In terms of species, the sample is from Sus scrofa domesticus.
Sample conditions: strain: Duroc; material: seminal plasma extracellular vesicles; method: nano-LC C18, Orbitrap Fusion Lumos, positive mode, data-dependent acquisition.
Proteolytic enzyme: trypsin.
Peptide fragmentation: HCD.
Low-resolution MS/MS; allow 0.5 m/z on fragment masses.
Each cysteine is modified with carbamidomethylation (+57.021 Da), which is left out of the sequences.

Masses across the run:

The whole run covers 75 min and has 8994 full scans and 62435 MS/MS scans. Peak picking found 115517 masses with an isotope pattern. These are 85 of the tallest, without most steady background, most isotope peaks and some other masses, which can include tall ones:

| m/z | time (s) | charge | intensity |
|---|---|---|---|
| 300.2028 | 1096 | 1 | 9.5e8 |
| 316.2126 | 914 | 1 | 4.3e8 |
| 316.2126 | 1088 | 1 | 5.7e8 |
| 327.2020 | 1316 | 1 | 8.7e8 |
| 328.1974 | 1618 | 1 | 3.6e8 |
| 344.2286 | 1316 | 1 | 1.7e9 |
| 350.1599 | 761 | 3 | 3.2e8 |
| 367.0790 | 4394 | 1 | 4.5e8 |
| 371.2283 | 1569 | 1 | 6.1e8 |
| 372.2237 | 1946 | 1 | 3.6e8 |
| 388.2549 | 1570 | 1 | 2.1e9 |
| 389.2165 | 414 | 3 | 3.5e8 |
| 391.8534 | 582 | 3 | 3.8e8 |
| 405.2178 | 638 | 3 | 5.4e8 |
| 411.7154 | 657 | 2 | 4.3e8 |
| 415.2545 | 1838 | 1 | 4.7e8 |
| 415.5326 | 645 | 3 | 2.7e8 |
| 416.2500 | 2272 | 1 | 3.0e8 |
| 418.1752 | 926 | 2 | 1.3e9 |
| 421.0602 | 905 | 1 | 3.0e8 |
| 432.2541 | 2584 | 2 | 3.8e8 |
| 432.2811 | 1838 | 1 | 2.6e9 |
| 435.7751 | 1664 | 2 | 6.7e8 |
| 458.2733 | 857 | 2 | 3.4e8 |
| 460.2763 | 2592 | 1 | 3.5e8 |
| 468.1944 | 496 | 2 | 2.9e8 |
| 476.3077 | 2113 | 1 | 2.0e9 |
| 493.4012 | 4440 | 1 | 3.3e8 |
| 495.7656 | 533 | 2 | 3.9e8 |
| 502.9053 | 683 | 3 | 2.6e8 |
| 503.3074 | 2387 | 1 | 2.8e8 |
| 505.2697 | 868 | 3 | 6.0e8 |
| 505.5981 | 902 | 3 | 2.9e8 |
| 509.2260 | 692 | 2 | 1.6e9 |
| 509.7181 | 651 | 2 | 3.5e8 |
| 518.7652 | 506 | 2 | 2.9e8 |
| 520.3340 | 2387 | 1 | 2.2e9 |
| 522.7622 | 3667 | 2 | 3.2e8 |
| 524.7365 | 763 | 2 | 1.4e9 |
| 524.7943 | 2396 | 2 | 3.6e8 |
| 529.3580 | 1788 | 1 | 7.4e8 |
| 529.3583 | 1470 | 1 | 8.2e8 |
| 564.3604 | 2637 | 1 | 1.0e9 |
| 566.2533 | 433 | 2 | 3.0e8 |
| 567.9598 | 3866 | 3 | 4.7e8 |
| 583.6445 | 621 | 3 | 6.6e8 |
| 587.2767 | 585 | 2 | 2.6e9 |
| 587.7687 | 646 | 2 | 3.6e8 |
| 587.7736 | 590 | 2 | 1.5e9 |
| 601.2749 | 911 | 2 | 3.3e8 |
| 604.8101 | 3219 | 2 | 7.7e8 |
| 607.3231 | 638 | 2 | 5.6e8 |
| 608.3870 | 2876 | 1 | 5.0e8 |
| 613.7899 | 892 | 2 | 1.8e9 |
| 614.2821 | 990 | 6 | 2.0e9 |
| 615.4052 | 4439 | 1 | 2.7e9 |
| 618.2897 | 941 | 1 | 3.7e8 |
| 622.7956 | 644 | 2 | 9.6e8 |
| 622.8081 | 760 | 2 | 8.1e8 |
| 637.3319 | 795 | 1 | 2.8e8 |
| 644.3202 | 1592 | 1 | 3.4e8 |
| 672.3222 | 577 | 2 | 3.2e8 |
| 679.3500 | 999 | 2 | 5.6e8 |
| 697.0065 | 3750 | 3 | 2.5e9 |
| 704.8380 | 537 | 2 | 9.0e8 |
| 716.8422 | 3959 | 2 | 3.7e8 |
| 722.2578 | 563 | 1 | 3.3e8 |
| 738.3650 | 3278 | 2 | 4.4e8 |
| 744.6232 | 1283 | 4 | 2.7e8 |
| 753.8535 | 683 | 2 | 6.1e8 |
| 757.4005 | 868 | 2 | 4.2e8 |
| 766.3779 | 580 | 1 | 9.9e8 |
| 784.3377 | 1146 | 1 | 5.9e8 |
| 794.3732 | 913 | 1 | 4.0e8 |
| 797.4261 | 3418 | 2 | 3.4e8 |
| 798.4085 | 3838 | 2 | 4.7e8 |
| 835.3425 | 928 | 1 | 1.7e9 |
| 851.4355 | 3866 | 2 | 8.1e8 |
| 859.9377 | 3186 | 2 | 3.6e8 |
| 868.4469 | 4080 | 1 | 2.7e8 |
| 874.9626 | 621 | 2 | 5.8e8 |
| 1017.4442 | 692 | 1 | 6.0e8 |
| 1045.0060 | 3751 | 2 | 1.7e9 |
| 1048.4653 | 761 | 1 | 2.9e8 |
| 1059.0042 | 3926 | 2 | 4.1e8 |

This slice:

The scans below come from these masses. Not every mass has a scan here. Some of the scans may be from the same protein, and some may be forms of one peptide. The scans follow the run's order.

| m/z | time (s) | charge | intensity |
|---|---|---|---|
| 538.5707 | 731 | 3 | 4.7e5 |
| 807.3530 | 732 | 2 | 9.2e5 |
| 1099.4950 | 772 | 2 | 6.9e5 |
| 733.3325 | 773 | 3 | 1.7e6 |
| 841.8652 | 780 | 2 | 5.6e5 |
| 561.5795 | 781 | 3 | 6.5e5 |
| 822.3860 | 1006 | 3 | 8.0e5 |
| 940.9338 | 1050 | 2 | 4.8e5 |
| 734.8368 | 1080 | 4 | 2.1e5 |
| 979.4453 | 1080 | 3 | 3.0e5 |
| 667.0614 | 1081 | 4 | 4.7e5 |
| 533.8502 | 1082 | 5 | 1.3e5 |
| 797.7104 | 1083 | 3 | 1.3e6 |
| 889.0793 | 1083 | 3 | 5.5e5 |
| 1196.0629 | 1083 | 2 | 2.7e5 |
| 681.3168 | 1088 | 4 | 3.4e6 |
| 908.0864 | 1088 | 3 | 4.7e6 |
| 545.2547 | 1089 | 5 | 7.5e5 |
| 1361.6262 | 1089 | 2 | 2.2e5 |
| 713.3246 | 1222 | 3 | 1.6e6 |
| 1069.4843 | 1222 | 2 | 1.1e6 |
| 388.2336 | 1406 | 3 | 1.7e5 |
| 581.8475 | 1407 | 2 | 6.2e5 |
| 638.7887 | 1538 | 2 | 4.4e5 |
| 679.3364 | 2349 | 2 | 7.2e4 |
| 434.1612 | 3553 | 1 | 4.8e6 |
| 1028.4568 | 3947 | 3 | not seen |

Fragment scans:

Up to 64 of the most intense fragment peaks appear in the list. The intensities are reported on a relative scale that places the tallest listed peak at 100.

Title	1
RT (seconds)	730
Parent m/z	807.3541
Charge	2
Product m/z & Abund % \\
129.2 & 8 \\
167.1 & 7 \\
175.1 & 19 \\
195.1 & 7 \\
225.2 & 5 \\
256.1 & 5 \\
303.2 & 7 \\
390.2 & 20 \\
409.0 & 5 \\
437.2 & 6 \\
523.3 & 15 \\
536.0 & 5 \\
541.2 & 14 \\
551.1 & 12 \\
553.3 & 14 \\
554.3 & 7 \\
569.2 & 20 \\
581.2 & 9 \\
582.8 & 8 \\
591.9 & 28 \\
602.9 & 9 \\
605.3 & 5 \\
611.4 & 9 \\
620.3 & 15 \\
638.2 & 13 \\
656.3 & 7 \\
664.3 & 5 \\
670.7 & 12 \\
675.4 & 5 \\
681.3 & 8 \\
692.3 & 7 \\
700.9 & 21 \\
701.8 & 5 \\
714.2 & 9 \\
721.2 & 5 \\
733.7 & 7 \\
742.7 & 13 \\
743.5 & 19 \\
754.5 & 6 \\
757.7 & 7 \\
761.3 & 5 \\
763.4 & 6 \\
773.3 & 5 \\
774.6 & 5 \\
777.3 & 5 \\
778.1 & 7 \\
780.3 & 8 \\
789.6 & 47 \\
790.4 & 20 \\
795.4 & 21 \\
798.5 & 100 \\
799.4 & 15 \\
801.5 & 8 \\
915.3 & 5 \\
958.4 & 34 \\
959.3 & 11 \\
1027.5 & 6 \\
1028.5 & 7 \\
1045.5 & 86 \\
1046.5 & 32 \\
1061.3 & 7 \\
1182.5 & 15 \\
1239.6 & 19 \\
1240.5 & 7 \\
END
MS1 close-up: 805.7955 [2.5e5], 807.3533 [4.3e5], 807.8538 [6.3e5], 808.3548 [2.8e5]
Explained peaks:
* 175.1 = y1 +R
* 303.2 = y2 +Q
* 390.2 = y3 +S
* 553.3 = y4 +Y
* 681.3 = y5 +Q
* 795.4 = y6 +N
* 958.4 = y7 +Y
* 1045.5 = y8 +S
* 523.3 = y8++
* 1182.5 = y9 +H
* 591.9 = y9++
* 1239.6 = y10 +G
* 620.3 = y10++
* 670.7 = y11++ +T
* 742.7 = y13++ +GS
* 569.2 = b6
* 656.3 = b7 +S
* 1061.3 = b10 +YNQ
* 664.3 = y5-NH3
* 777.3 = y6-H2O
* 1027.5 = y8-H2O
* 1028.5 = y8-NH3
* 582.8 = y9-H2O++
* 611.4 = y10-H2O++
* 256.1 = b3-H2O
* 551.1 = b6-H2O
* 638.2 = b7-H2O
* 915.3 = b9-H2O
* 541.2 = a6
* 798.5 = p-H2O++
* 554.3 = y4 iso1
* 959.3 = y7 iso1
* 1046.5 = y8 iso1
* 1240.5 = y10 iso1
Interpretation: EGSTGHSYNQYSQR
Probability: 0.99
Source protein: Fibronectin (FN1, A0A8D1VDG8)

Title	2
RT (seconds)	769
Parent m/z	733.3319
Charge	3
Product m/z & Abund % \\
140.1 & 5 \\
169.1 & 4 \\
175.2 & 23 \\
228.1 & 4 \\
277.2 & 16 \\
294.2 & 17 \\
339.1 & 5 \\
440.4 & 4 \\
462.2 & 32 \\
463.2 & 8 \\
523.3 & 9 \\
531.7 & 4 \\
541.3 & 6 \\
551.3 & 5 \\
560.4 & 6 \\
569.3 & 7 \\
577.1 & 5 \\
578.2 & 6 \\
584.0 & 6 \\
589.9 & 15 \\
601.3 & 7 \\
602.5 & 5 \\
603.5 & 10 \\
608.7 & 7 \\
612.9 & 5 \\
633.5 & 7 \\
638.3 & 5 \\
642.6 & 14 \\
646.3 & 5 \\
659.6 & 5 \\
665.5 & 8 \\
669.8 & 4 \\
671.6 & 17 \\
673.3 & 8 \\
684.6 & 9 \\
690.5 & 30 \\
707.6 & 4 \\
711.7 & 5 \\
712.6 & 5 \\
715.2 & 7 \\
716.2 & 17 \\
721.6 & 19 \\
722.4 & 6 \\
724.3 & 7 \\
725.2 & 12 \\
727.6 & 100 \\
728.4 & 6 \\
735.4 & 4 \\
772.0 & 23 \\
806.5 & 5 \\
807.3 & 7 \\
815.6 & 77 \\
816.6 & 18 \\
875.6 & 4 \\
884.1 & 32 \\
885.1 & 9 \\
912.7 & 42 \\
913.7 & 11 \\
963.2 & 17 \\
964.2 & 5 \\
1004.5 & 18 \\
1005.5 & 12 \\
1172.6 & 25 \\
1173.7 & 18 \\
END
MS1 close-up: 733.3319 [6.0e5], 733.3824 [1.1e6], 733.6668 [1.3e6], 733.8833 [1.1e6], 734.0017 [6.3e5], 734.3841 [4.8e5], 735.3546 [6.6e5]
Relative to scan 1, this peptide measures about 584.28 Da heavier. Shared peaks include that scan's y1. Moved by the same mass, divided by the ion's charge: that scan's y8++ to 815.6 (y12++ here), y9++ to 884.1 (y13++ here), y10++ to 912.7 (y14++ here), y11++ to 963.2 (y15++ here).
Explained peaks:
* 175.2 = y1 +R
* 440.4 = y3 +HQ
* 603.5 = y4 +Y
* 633.5 = y9++
* 772.0 = y11++ +YN
* 815.6 = y12++ +S
* 884.1 = y13++ +H
* 589.9 = y13+++
* 912.7 = y14++ +G
* 963.2 = y15++ +T
* 642.6 = y15+++
* 671.6 = y16+++ +S
* 612.9 = b11++
* 169.1 = b2-H2O
* 551.3 = b6-H2O
* 638.3 = b7-H2O
* 690.5 = y10++ or y17+++
* 727.6 = p-H2O+++
Interpretation: EGSTGHSYNQYSQRYHQR
Probability: 0.99
Source protein: Fibronectin (FN1, A0A8D1VDG8)

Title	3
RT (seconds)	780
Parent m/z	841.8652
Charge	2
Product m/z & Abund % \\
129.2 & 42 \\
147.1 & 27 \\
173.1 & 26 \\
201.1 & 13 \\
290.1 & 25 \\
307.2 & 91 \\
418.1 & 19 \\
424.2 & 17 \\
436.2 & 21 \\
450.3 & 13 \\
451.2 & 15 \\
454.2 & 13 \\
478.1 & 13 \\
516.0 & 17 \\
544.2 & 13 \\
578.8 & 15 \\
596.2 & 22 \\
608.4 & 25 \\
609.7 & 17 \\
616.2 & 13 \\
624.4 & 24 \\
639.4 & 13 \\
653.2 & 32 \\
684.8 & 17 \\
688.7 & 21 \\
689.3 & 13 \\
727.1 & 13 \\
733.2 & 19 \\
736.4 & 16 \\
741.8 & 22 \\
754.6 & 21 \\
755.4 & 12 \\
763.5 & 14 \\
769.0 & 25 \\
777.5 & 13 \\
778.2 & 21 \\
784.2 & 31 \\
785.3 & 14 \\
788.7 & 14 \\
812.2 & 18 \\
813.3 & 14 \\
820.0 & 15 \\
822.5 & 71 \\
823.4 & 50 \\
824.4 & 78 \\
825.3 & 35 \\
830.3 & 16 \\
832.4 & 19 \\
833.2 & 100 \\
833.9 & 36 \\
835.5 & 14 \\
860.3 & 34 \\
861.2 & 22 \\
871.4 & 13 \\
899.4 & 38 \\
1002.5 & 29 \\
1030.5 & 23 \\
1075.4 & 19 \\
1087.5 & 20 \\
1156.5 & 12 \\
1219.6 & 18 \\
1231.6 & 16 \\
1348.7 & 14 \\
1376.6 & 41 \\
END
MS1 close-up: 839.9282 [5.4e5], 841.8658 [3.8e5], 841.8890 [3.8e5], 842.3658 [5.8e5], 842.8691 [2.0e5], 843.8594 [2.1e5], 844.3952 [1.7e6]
Explained peaks:
* 147.1 = y1 +K
* 307.2 = y2 +C
* 436.2 = y3 +E
* 596.2 = y4 +C
* 653.2 = y5 +G
* 784.2 = y6 +M
* 1075.4 = y8 +YQ
* 1231.6 = y9 +R
* 616.2 = y9++
* 684.8 = y10++ +H
* 741.8 = y11++ +N
* 201.1 = b2 +SL
* 608.4 = b5 +NHR
* 899.4 = b7 +YQ
* 450.3 = b7++
* 1030.5 = b8 +M
* 1087.5 = b9 +G
* 624.4 = b10++ +C
* 1376.6 = b11 +E
* 769.0 = b12++ +C
* 129.2 = y1-H2O
* 290.1 = y2-NH3
* 418.1 = y3-H2O
* 173.1 = a2
* 424.2 = a4
* 1219.6 = a10
* 833.2 = p-H2O++
* 785.3 = y6 iso1
Interpretation: SLNHRYQMGCECK
Probability: 0.99
Source protein: Metalloproteinase inhibitor 2 (TIMP2, A0A8D0VE17)

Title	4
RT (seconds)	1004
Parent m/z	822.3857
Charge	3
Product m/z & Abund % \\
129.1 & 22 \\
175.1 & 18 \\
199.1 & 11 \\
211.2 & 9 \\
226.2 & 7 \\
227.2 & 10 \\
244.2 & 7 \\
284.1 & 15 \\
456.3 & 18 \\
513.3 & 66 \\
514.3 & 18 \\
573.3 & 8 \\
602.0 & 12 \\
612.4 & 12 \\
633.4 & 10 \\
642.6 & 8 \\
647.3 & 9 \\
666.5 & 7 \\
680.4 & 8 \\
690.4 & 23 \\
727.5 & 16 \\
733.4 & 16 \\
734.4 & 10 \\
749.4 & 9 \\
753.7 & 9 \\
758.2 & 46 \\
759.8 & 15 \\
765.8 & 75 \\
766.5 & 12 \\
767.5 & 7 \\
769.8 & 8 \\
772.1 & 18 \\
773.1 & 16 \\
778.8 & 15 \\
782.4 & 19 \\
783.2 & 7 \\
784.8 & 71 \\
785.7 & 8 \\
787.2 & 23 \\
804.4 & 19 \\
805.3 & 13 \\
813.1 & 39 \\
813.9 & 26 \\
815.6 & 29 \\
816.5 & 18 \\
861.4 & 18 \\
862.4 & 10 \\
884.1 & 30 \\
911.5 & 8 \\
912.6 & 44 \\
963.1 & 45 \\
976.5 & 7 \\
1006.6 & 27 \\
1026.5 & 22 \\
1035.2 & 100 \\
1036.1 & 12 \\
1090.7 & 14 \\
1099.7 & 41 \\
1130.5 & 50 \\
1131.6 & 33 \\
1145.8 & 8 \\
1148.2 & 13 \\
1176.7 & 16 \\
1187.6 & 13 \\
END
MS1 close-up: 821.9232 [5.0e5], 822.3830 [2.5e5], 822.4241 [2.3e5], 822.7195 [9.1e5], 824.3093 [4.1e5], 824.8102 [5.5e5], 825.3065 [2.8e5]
Compared with scan 2, the neutral mass is about 267.16 Da heavier. The peaks in common include scan 2's y1, y9++, y11++, y12++, y13++, y14++ and y15++.
Explained peaks:
* 175.1 = y1 +R
* 633.4 = y9++
* 772.1 = y11++ +YN
* 815.6 = y12++ +S
* 884.1 = y13++ +H
* 912.6 = y14++ +G
* 963.1 = y15++ +T
* 1006.6 = y16++ +S
* 1035.2 = y17++ +G
* 1099.7 = y18++ +E
* 1148.2 = y19++ +P
* 765.8 = y19+++
* 1176.7 = y20++ +G
* 784.8 = y20+++
* 1090.7 = y18-H2O++
* 513.3 = a6
* 690.4 = y10++ or y17+++
Interpretation: LGPEGSTGHSYNQYSQRYHQR
Probability: 0.99
Source protein: Fibronectin (FN1, A0A8D1VDG8)

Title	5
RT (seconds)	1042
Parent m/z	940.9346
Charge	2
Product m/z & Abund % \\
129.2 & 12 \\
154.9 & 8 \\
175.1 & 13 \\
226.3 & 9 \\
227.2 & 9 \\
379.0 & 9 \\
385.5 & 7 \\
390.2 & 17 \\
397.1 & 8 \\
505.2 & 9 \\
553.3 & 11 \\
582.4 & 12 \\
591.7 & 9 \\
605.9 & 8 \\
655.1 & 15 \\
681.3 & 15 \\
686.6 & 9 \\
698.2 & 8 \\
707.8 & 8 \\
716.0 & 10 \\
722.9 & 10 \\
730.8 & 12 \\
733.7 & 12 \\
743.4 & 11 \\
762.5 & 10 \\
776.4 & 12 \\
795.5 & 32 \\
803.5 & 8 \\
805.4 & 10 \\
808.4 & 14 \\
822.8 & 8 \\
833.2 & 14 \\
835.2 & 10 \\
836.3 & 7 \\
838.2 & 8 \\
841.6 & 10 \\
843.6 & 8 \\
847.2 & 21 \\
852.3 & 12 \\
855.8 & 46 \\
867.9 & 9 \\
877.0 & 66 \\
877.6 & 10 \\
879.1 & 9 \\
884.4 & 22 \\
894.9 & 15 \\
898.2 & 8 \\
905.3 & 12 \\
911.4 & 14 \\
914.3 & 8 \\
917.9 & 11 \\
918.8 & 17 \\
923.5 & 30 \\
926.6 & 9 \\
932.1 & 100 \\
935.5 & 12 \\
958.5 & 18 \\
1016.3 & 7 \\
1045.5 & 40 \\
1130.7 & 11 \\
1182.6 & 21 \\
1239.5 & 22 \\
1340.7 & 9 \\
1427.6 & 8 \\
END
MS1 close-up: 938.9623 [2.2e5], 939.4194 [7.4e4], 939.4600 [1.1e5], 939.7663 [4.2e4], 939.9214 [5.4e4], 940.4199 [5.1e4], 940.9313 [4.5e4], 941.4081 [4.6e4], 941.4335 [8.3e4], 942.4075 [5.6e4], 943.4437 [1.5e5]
Compared with scan 1, the neutral mass is about 267.16 Da heavier. Shared peaks include scan 1's y3, y4, y5, y6, y7, y8, y9 and y10. Moved by the same mass: scan 1's b7 to 923.5 (b10 here).
Explained peaks:
* 175.1 = y1 +R
* 390.2 = y3 +SQ
* 553.3 = y4 +Y
* 681.3 = y5 +Q
* 795.5 = y6 +N
* 958.5 = y7 +Y
* 1045.5 = y8 +S
* 1182.6 = y9 +H
* 1239.5 = y10 +G
* 1340.7 = y11 +T
* 1427.6 = y12 +S
* 855.8 = y15++ +PEG
* 884.4 = y16++ +G
* 397.1 = b4
* 923.5 = b10
* 808.4 = a9
* 591.7 = y9++ or b12-H2O++
* 932.1 = p-H2O++
Interpretation: LGPEGSTGHSYNQYSQR
Probability: 0.99
Source protein: Fibronectin (FN1, A0A8D1VDG8)

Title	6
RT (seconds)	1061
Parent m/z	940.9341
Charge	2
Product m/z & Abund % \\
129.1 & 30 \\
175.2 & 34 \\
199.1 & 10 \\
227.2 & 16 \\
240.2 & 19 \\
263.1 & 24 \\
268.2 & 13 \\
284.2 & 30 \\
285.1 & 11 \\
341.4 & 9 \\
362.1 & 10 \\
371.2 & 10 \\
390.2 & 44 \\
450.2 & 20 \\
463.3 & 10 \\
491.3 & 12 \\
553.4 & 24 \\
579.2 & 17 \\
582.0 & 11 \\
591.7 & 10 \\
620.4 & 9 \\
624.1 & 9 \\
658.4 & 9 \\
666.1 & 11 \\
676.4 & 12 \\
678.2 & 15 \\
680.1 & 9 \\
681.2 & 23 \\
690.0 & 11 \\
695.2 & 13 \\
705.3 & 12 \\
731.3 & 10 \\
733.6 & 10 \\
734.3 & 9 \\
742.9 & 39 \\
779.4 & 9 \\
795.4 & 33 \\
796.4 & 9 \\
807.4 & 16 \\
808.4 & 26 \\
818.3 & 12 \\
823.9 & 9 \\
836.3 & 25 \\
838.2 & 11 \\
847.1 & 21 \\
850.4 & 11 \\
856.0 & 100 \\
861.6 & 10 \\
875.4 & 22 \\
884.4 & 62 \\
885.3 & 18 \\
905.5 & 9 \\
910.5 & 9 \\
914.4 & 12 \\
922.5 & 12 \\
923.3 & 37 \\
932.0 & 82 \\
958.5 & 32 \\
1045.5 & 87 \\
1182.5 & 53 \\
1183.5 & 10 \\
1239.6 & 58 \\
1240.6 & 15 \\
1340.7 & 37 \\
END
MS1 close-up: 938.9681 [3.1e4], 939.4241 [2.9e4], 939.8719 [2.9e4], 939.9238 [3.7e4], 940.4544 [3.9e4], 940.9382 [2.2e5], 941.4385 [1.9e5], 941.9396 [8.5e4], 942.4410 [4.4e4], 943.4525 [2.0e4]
Same precursor as scan 5 and at about the same time. The peaks in common include scan 5's y6, y7, y8, y9, y10, y11, y15++ and y16++.
Explained peaks:
* 175.2 = y1 +R
* 390.2 = y3 +SQ
* 553.4 = y4 +Y
* 681.2 = y5 +Q
* 795.4 = y6 +N
* 958.5 = y7 +Y
* 1045.5 = y8 +S
* 1182.5 = y9 +H
* 1239.6 = y10 +G
* 620.4 = y10++
* 1340.7 = y11 +T
* 742.9 = y13++ +GS
* 807.4 = y14++ +E
* 856.0 = y15++ +P
* 884.4 = y16++ +G
* 268.2 = b3 +LGP
* 836.3 = b9
* 923.3 = b10 +S
* 818.3 = b9-H2O
* 905.5 = b10-H2O
* 240.2 = a3
* 591.7 = y9++ or b12-H2O++
* 932.0 = p-H2O++
* 796.4 = y6 iso1
* 1240.6 = y10 iso1
Interpretation: LGPEGSTGHSYNQYSQR
Probability: 0.99
Source protein: Fibronectin (FN1, A0A8D1VDG8)

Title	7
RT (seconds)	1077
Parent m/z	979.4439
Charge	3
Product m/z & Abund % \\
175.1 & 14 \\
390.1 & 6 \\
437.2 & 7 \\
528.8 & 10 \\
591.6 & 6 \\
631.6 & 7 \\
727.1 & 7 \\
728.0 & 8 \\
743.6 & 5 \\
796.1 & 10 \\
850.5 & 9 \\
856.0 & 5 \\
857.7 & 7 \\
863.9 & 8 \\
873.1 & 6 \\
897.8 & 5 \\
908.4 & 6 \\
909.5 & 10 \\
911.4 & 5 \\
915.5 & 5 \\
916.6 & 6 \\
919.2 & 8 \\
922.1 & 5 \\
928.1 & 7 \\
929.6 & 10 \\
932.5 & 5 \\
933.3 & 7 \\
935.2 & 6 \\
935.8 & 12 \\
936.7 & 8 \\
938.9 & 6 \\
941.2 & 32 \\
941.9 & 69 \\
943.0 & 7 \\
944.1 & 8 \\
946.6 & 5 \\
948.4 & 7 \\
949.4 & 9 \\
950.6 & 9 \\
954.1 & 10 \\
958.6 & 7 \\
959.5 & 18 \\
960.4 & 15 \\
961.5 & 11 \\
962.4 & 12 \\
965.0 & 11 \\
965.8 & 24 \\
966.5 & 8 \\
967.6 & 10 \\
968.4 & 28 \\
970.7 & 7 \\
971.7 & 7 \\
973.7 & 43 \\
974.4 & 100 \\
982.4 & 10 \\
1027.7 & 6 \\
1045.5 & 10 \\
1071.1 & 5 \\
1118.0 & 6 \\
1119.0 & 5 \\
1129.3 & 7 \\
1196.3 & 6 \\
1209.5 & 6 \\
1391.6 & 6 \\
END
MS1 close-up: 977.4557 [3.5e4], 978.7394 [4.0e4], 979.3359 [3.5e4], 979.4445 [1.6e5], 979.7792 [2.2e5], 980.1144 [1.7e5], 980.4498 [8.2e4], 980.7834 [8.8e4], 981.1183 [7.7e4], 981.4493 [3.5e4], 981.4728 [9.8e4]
Against scan 5, this peptide measures about 1055.46 Da heavier. Recurring here: scan 5's y1, y7, y8 and y15++.
Explained peaks:
* 175.1 = y1 +R
* 958.6 = y7
* 1045.5 = y8 +S
* 856.0 = y15++
* 941.2 = y17++ +LG
* 1118.0 = y21++
* 1196.3 = y22++ +R
* 528.8 = b9++
* 727.1 = b13++
* 946.6 = b18++
* 909.5 = b8-H2O
* 1209.5 = b11-NH3
* 973.7 = p-H2O+++
Interpretation: DNCRRPGAELGPEGSTGHSYNQYSQR
Probability: 0.90
Source protein: Fibronectin (FN1, A0A8D1VDG8)

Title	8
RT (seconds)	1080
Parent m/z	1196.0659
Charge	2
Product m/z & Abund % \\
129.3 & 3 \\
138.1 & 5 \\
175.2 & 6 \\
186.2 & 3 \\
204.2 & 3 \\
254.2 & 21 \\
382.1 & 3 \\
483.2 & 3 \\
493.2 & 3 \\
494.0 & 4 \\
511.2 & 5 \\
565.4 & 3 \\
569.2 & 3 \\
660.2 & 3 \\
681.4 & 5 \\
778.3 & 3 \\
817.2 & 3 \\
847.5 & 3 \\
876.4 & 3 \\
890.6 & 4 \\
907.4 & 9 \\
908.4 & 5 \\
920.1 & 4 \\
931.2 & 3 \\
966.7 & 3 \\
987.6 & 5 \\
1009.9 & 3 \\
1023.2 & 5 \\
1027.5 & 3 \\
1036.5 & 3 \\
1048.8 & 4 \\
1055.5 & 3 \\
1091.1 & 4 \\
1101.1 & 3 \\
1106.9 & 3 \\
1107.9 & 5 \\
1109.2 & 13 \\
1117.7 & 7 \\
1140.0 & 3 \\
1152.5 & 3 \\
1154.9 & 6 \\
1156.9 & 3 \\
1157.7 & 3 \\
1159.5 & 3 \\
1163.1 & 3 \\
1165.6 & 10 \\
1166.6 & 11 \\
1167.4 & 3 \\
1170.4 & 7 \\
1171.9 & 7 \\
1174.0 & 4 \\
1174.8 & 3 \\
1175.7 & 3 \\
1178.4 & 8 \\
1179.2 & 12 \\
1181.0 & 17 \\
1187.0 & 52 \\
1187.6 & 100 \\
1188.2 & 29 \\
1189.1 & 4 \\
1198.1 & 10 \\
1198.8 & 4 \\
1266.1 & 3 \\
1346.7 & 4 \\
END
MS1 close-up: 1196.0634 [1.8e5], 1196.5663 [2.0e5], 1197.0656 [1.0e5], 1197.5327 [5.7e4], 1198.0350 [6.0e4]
Explained peaks:
* 175.2 = y1 +R
* 254.2 = b2 +RP
* 382.1 = b4 +GA
* 511.2 = b5 +E
* 907.4 = b9
* 1152.5 = b12 +GST
* 1346.7 = b14 +GH
* 1027.5 = y8-H2O
* 1165.6 = y9-NH3
* 493.2 = b5-H2O
* 129.3 = a1
* 483.2 = a5
* 1109.2 = b21++ or y21-H2O++
* 1187.0 = p-H2O++
* 908.4 = b9 iso1
Interpretation: RPGAELGPEGSTGHSYNQYSQR
Probability: 0.99
Source protein: Fibronectin (FN1, A0A8D1VDG8)

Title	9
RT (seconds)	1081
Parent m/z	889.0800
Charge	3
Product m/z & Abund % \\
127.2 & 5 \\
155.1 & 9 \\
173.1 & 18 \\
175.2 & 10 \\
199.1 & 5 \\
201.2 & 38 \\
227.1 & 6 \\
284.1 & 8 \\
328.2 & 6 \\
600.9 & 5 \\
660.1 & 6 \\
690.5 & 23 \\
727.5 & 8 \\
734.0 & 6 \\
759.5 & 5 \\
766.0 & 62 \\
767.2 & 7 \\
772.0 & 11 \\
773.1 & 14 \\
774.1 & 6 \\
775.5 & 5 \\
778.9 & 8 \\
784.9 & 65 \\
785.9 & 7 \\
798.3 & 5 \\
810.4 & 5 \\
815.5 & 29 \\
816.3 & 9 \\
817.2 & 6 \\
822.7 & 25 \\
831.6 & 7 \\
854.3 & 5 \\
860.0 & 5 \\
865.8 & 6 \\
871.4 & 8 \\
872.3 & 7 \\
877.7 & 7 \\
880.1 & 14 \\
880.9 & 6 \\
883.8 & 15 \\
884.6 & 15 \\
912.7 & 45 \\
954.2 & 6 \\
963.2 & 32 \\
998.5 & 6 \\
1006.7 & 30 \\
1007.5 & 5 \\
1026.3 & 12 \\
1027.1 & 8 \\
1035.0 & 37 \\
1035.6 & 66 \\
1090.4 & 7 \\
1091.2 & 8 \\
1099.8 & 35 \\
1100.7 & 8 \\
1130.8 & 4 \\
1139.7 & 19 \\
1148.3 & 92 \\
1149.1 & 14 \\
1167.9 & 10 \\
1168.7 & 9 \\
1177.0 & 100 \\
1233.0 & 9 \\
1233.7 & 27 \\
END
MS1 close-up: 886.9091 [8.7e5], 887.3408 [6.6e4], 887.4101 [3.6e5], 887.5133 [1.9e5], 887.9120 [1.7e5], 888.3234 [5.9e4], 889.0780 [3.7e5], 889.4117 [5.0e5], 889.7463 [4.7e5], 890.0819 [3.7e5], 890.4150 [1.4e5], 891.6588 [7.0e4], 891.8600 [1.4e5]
Compared with scan 4, this peptide measures about 200.08 Da heavier. Shared peaks include that scan's y15++, y16++, y17++, y18++, y19++, y19+++, y20++ and y20+++.
Explained peaks:
* 175.2 = y1 +R
* 759.5 = y5
* 772.0 = y11++
* 815.5 = y12++ +S
* 912.7 = y14++ +GH
* 963.2 = y15++ +T
* 1006.7 = y16++ +S
* 1035.0 = y17++ +G
* 1099.8 = y18++ +E
* 1148.3 = y19++ +P
* 766.0 = y19+++
* 1177.0 = y20++ +G
* 784.9 = y20+++
* 1233.0 = y21++ +L
* 822.7 = y21+++
* 201.2 = b2 +AE
* 173.1 = a2
* 871.4 = a10
* 690.5 = y10++ or y17+++
* 1026.3 = y17-H2O++ or y17-NH3++
Interpretation: AELGPEGSTGHSYNQYSQRYHQR
Probability: 0.99
Source protein: Fibronectin (FN1, A0A8D1VDG8)

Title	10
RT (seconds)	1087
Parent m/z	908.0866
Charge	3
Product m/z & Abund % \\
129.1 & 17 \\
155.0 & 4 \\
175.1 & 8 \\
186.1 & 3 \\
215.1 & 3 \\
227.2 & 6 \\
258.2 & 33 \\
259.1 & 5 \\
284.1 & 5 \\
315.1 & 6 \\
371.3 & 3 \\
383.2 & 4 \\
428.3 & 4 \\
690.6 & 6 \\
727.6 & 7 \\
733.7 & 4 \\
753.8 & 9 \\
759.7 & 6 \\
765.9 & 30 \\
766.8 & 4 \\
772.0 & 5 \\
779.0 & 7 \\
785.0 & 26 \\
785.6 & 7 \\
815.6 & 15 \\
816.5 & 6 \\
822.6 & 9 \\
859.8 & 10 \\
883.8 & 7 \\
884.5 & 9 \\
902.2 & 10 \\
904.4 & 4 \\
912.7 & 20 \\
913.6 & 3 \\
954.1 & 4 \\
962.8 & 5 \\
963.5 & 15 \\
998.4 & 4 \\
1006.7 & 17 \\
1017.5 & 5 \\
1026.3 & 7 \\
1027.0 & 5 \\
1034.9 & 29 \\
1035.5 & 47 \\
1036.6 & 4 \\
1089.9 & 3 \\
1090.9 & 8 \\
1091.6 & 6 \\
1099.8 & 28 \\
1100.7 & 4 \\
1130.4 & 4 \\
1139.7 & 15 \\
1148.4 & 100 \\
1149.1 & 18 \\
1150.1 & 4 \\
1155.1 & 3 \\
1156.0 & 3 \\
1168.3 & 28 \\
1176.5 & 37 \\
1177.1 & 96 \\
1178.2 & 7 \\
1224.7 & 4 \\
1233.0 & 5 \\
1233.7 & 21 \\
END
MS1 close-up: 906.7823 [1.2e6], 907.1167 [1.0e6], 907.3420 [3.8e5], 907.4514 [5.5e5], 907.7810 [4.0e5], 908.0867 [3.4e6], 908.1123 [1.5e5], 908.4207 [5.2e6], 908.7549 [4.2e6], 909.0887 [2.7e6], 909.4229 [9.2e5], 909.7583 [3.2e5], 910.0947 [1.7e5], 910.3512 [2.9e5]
Compared with scan 9, this peptide measures about 57.02 Da heavier. Shared peaks include that scan's y16++, y17++, y18++, y19++, y19+++, y20++, y21++ and y21+++. Moved by the same mass: that scan's b2 to 258.2 (b3 here).
Explained peaks:
* 175.1 = y1 +R
* 772.0 = y11++
* 815.6 = y12++ +S
* 912.7 = y14++ +GH
* 1006.7 = y16++ +ST
* 1034.9 = y17++ +G
* 1099.8 = y18++ +E
* 1148.4 = y19++ +P
* 765.9 = y19+++
* 1176.5 = y20++ +G
* 1233.0 = y21++ +L
* 822.6 = y21+++
* 129.1 = b2 +GA
* 258.2 = b3 +E
* 371.3 = b4 +L
* 428.3 = b5 +G
* 1090.9 = y18-H2O++ or y18-NH3++
* 902.2 = p-H2O+++
Interpretation: GAELGPEGSTGHSYNQYSQRYHQR
Probability: 0.99
Source protein: Fibronectin (FN1, A0A8D1VDG8)

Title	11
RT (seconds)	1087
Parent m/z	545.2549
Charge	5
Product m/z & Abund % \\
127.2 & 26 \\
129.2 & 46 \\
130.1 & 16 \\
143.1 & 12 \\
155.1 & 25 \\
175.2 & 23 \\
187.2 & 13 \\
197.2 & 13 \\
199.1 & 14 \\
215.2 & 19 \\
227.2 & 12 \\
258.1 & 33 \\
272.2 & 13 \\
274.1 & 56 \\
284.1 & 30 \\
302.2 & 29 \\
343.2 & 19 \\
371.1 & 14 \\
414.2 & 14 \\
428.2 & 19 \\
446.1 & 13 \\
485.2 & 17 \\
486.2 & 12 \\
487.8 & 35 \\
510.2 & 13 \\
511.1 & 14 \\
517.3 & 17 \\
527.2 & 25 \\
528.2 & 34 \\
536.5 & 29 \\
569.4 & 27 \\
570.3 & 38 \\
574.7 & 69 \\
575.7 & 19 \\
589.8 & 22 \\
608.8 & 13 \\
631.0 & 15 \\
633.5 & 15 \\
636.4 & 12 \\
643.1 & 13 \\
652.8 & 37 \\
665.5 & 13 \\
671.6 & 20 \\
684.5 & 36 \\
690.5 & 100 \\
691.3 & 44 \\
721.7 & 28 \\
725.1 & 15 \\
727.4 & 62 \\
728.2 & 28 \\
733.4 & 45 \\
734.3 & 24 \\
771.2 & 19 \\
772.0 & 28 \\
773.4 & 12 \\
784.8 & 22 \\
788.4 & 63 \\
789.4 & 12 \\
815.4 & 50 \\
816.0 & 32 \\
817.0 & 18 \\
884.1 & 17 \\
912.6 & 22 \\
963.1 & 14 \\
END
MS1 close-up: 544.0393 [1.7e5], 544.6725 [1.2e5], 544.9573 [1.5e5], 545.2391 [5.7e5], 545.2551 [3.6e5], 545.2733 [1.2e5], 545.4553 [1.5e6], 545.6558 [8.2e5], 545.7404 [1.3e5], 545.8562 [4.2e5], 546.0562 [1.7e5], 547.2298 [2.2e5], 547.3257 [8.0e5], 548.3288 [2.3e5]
Same neutral mass as scan 10, in a different charge state and at about the same time. Recurring here: scan 10's b2, b3, b4, b5, y1, y11++, y12++ and y14++.
Explained peaks:
* 175.2 = y1 +R
* 302.2 = y4++ +YHQ
* 487.8 = y7++ +SQR
* 569.4 = y8++ +Y
* 633.5 = y9++ +Q
* 772.0 = y11++ +YN
* 815.4 = y12++ +S
* 884.1 = y13++ +H
* 589.8 = y13+++
* 912.6 = y14++ +G
* 608.8 = y14+++
* 963.1 = y15++ +T
* 733.4 = y18+++ +EGS
* 129.2 = b2 +GA
* 258.1 = b3 +E
* 371.1 = b4 +L
* 428.2 = b5 +G
* 690.5 = y17+++ or y10++
Interpretation: GAELGPEGSTGHSYNQYSQRYHQR
Probability: 0.99
Source protein: Fibronectin (FN1, A0A8D1VDG8)

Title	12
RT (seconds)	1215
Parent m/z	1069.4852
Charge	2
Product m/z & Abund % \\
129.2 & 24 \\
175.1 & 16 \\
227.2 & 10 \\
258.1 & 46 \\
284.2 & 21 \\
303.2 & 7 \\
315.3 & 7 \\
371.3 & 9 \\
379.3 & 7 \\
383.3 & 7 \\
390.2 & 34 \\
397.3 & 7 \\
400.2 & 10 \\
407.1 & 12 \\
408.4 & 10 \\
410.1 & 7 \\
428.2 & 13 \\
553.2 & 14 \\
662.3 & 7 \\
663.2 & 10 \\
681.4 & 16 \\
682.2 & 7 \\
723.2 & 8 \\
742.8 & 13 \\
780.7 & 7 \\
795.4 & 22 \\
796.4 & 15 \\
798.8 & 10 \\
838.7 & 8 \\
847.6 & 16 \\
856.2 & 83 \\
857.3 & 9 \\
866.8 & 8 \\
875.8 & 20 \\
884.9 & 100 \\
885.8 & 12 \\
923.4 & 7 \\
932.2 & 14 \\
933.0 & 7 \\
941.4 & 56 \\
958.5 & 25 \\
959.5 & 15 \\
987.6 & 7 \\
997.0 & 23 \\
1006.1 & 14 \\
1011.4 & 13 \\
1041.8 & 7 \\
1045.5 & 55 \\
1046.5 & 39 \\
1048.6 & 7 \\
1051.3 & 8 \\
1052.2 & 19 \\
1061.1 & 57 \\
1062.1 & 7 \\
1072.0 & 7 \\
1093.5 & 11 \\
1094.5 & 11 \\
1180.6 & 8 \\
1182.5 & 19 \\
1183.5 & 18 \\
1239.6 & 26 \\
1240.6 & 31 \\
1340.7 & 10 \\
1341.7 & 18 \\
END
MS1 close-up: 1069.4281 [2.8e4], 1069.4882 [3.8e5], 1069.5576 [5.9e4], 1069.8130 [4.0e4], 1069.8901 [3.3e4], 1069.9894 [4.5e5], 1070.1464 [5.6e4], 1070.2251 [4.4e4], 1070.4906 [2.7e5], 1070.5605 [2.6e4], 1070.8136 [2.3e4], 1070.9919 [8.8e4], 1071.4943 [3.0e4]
Compared with scan 8, the neutral mass is about 253.16 Da lighter. Shared peaks include that scan's y1. Shifted by that mass: that scan's b4 to 129.2 (b2 here), b5 to 258.1 (b3 here), b14 to 1093.5 (b12 here).
Explained peaks:
* 175.1 = y1 +R
* 303.2 = y2 +Q
* 390.2 = y3 +S
* 553.2 = y4 +Y
* 681.4 = y5 +Q
* 795.4 = y6 +N
* 958.5 = y7 +Y
* 1045.5 = y8 +S
* 1182.5 = y9 +H
* 1239.6 = y10 +G
* 1340.7 = y11 +T
* 742.8 = y13++ +GS
* 856.2 = y15++ +PE
* 884.9 = y16++ +G
* 129.2 = b2 +GA
* 258.1 = b3 +E
* 371.3 = b4 +L
* 428.2 = b5 +G
* 1093.5 = b12
* 1180.6 = b13 +S
* 410.1 = b5-H2O
* 400.2 = a5
* 663.2 = y5-H2O or b14-H2O++
* 941.4 = y7-NH3 or y17++
* 959.5 = y7 iso1
* 1046.5 = y8 iso1
* 1183.5 = y9 iso1
Interpretation: GAELGPEGSTGHSYNQYSQR
Probability: 0.99
Source protein: Fibronectin (FN1, A0A8D1VDG8)

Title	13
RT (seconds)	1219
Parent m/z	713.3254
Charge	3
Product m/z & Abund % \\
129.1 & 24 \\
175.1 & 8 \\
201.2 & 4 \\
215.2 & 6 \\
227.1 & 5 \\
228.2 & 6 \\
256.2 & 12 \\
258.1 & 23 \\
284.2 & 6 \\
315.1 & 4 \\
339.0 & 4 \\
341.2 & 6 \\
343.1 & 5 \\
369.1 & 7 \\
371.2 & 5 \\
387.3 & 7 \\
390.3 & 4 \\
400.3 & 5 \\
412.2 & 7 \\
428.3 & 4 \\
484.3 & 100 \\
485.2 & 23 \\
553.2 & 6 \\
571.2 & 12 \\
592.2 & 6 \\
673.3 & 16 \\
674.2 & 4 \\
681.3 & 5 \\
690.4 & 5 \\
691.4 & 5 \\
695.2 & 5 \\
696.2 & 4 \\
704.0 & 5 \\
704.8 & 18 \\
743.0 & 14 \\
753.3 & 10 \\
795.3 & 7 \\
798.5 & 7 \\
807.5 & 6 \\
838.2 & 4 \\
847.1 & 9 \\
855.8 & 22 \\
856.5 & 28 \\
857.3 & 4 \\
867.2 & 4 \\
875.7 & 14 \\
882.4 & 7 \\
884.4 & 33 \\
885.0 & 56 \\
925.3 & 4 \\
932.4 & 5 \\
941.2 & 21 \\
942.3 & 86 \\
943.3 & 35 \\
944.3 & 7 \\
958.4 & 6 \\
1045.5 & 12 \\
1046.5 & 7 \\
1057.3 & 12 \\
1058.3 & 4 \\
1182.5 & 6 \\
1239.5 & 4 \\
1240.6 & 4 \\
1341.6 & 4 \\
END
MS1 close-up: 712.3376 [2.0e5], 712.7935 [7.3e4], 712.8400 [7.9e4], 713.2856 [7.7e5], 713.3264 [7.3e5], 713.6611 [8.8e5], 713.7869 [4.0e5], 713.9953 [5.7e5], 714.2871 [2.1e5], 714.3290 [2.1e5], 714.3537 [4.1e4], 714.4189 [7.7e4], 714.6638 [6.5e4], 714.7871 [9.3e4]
The same neutral mass as scan 12, at another charge and at about the same time. Recurring here: that scan's y6, y7, y8, y9, y10, y13++, y15++ and y16++.
Explained peaks:
* 175.1 = y1 +R
* 390.3 = y3 +SQ
* 553.2 = y4 +Y
* 681.3 = y5 +Q
* 341.2 = y5++
* 795.3 = y6 +N
* 958.4 = y7 +Y
* 1045.5 = y8 +S
* 1182.5 = y9 +H
* 1239.5 = y10 +G
* 743.0 = y13++ +GST
* 807.5 = y14++ +E
* 855.8 = y15++ +P
* 571.2 = y15+++
* 884.4 = y16++ +G
* 941.2 = y17++ +L
* 129.1 = b2 +GA
* 258.1 = b3 +E
* 371.2 = b4 +L
* 428.3 = b5 +G
* 847.1 = y15-H2O++
* 875.7 = y16-H2O++ or y16-NH3++
* 1046.5 = y8 iso1
Interpretation: GAELGPEGSTGHSYNQYSQR
Probability: 0.99
Source protein: Fibronectin (FN1, A0A8D1VDG8)

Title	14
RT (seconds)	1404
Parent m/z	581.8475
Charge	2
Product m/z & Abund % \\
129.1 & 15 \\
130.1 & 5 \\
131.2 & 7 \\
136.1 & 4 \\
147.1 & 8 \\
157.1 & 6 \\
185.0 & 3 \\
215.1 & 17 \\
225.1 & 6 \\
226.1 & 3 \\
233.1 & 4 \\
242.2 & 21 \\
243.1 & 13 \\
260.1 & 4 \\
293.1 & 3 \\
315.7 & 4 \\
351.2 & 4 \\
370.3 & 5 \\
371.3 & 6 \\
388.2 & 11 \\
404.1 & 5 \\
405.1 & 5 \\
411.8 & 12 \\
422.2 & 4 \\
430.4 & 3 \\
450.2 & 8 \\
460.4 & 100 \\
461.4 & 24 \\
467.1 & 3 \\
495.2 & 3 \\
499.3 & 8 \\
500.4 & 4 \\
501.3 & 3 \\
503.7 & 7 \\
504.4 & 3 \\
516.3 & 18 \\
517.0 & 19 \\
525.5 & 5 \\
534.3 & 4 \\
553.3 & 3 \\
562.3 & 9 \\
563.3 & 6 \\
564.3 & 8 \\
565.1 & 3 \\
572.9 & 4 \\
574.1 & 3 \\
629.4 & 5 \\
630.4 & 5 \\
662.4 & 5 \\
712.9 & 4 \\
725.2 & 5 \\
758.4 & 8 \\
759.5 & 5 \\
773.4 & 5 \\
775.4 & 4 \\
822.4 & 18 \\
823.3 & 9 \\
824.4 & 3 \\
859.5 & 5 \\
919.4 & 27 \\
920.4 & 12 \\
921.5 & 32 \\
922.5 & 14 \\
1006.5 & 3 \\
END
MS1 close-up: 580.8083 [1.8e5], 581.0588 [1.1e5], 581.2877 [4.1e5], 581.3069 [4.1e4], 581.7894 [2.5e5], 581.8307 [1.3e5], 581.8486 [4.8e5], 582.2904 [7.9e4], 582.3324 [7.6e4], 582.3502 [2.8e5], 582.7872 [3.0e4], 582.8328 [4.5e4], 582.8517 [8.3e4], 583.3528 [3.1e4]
Explained peaks:
* 147.1 = y1 +K
* 260.1 = y2 +I
* 388.2 = y3 +Q
* 516.3 = y4 +K
* 629.4 = y5 +I
* 758.4 = y6 +E
* 921.5 = y7 +Y
* 405.1 = b3 +IQY
* 534.3 = b4 +E
* 775.4 = b6 +IK
* 129.1 = y1-H2O
* 370.3 = y3-H2O
* 499.3 = y4-NH3
* 225.1 = b2-NH3
* 242.2 = b2 or y2-H2O
* 572.9 = p-H2O++
* 136.1 = immonium Y
* 500.4 = y4-NH3 iso1
* 759.5 = y6 iso1
* 922.5 = y7 iso1
Interpretation: IQYEIKQIK
Probability: 0.99
Source protein: Metalloproteinase inhibitor 2 (TIMP2, A0A8D0VE17)

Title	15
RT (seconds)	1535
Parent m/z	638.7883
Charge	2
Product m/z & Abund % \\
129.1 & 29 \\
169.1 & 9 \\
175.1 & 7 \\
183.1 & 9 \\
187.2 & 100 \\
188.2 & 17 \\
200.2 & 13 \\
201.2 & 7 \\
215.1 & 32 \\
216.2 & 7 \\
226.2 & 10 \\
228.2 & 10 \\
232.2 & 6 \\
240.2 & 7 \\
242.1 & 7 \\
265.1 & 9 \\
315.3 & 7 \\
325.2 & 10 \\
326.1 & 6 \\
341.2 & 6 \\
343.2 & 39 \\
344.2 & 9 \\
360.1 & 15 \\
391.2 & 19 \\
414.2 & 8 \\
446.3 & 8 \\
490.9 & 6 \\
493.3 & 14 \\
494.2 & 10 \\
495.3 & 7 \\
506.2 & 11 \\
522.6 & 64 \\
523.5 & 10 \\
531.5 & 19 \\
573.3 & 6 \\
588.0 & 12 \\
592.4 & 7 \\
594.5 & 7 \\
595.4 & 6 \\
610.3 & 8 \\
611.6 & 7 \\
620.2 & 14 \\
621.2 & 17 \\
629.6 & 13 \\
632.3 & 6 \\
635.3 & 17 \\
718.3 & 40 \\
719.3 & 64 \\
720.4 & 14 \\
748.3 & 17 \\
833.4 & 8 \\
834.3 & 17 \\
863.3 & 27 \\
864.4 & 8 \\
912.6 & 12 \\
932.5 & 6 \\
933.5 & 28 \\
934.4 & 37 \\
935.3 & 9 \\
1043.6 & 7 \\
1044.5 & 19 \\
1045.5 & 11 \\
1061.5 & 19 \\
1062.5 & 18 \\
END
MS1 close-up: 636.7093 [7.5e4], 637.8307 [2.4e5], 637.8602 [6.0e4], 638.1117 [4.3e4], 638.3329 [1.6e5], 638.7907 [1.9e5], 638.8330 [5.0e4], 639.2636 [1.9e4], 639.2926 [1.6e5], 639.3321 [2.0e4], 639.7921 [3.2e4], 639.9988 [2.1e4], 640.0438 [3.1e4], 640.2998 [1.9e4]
Explained peaks:
* 391.2 = y3 +SRE
* 506.2 = y4 +D
* 635.3 = y5 +E
* 748.3 = y6 +I
* 863.3 = y7 +D
* 934.4 = y8 +A
* 1062.5 = y9 +Q
* 215.1 = b2 +DV
* 343.2 = b3 +Q
* 414.2 = b4 +A
* 1044.5 = y9-H2O
* 325.2 = b3-H2O
* 187.2 = a2
* 315.3 = a3
* 864.4 = y7 iso1
* 935.3 = y8 iso1
Interpretation: DVQADIEDSRE
Probability: 0.99
Source protein: Fibronectin (FN1, A0A8D1VDG8)

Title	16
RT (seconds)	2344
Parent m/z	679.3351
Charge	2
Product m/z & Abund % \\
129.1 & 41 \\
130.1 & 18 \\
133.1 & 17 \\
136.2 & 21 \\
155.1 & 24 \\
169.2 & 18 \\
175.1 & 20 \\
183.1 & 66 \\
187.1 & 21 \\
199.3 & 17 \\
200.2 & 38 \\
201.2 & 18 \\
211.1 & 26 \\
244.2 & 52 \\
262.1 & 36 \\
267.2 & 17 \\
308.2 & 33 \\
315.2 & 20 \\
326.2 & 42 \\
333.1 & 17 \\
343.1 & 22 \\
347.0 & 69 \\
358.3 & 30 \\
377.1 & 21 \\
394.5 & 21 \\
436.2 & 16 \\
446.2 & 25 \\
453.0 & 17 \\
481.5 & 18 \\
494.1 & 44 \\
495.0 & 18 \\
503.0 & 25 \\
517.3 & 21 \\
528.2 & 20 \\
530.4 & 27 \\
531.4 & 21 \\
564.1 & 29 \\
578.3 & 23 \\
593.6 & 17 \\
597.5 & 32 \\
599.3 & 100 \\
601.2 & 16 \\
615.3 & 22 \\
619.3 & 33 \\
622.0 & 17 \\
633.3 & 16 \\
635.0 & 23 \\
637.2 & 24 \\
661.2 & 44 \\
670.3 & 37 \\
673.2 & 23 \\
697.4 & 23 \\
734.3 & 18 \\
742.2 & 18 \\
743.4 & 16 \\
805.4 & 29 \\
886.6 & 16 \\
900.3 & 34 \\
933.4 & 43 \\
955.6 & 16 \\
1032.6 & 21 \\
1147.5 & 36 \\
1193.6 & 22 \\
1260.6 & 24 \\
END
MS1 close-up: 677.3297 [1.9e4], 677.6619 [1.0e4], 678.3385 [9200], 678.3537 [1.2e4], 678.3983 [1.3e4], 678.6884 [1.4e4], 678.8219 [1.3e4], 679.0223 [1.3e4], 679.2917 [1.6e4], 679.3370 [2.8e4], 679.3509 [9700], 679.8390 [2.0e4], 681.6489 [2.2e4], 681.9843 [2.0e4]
Explained peaks:
* 175.1 = y1 +R
* 262.1 = y2 +S
* 377.1 = y3 +D
* 619.3 = y5 +IE
* 734.3 = y6 +D
* 805.4 = y7 +A
* 933.4 = y8 +Q
* 1032.6 = y9 +V
* 1147.5 = y10 +D
* 1260.6 = y11 +L
* 211.1 = b2 +PL
* 326.2 = b3 +D
* 308.2 = b3-H2O
* 183.1 = a2
* 670.3 = p-H2O++
Interpretation: PLDVQADIEDSR
Probability: 0.99
Source protein: Fibronectin (FN1, A0A8D1VDG8)

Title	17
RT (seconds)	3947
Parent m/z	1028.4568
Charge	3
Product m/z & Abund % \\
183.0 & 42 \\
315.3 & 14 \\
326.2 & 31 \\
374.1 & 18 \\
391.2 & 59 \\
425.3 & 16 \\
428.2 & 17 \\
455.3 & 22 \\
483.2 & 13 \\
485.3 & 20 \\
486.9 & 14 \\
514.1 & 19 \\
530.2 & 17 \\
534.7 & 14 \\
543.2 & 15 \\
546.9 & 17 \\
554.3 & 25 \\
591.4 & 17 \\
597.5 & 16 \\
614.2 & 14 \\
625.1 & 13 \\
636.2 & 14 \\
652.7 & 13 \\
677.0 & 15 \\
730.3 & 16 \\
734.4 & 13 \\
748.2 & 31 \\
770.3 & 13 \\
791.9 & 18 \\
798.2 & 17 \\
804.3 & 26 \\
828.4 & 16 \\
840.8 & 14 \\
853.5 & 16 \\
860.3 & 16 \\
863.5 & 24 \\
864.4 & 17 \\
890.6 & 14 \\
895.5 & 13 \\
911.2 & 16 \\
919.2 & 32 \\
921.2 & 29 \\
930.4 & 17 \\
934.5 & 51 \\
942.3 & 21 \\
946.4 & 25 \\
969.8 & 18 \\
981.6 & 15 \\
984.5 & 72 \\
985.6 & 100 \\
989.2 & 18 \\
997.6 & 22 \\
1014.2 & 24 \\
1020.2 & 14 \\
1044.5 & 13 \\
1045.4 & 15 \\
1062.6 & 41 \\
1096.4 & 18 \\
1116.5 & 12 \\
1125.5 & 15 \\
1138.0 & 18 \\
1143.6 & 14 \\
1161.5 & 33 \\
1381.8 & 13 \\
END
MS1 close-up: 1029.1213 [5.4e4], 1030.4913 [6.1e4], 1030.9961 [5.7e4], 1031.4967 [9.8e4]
Compared with scan 15, the neutral mass is about 1806.79 Da heavier. Recurring here: scan 15's y3, y6, y7, y8 and y9.
Explained peaks:
* 391.2 = y3 +SRE
* 748.2 = y6 +IED
* 863.5 = y7 +D
* 934.5 = y8 +A
* 1062.6 = y9 +Q
* 1161.5 = y10 +V
* 530.2 = b5
* 804.3 = b7 +NC
* 1014.2 = b9 +PI
* 1143.6 = b10 +E
* 374.1 = y3-NH3
* 730.3 = y6-H2O
* 1044.5 = y9-H2O
* 1045.4 = y9-NH3
* 1125.5 = b10-H2O
* 895.5 = b15-H2O++
* 1381.8 = b24-H2O++
Interpretation: TNTNVNCPIECFM[+15.9949]PLDVQADIEDSRE
Probability: 0.90
Source protein: Fibronectin (FN1, A0A8D1VDG8)

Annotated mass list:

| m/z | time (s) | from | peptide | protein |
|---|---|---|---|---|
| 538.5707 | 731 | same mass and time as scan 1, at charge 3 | EGSTGHSYNQYSQR | FN1 |
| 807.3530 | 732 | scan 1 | EGSTGHSYNQYSQR | FN1 |
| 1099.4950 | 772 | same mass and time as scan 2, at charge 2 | EGSTGHSYNQYSQRYHQR | FN1 |
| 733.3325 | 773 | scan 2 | EGSTGHSYNQYSQRYHQR | FN1 |
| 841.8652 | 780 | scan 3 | SLNHRYQMGCECK | TIMP2 |
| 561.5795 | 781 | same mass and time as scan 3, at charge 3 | SLNHRYQMGCECK | TIMP2 |
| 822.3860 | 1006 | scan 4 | LGPEGSTGHSYNQYSQRYHQR | FN1 |
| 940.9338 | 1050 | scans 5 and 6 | LGPEGSTGHSYNQYSQR | FN1 |
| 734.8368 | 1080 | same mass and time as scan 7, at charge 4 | DNCRRPGAELGPEGSTGHSYNQYSQR | FN1 |
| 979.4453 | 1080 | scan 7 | DNCRRPGAELGPEGSTGHSYNQYSQR | FN1 |
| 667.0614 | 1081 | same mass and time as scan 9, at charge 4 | AELGPEGSTGHSYNQYSQRYHQR | FN1 |
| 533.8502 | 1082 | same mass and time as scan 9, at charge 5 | AELGPEGSTGHSYNQYSQRYHQR | FN1 |
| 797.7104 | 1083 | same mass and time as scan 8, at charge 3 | RPGAELGPEGSTGHSYNQYSQR | FN1 |
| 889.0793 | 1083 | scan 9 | AELGPEGSTGHSYNQYSQRYHQR | FN1 |
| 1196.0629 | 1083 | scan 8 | RPGAELGPEGSTGHSYNQYSQR | FN1 |
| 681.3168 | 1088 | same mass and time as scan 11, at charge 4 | GAELGPEGSTGHSYNQYSQRYHQR | FN1 |
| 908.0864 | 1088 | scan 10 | GAELGPEGSTGHSYNQYSQRYHQR | FN1 |
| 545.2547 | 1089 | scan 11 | GAELGPEGSTGHSYNQYSQRYHQR | FN1 |
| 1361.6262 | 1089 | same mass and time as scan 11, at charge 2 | GAELGPEGSTGHSYNQYSQRYHQR | FN1 |
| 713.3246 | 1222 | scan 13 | GAELGPEGSTGHSYNQYSQR | FN1 |
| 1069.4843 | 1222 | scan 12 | GAELGPEGSTGHSYNQYSQR | FN1 |
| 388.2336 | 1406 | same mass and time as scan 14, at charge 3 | IQYEIKQIK | TIMP2 |
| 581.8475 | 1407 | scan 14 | IQYEIKQIK | TIMP2 |
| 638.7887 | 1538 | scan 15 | DVQADIEDSRE | FN1 |
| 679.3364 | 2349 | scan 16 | PLDVQADIEDSR | FN1 |
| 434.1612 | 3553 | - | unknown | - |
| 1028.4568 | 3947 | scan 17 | TNTNVNCPIECFM[+15.9949]PLDVQADIEDSRE | FN1 |

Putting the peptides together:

- Scans 1, 2, 4, 5, 6, 7, 8, 9, 10, 11, 12, 13, 15, 16 and 17: 12 peptides of Fibronectin (FN1, A0A8D1VDG8). These scans cover residues 2423-2478 of its 2478 residues.
- Scans 3 and 14: 2 peptides of Metalloproteinase inhibitor 2 (TIMP2, A0A8D0VE17). These scans cover residues 281-289 and 355-367 of its 432 residues.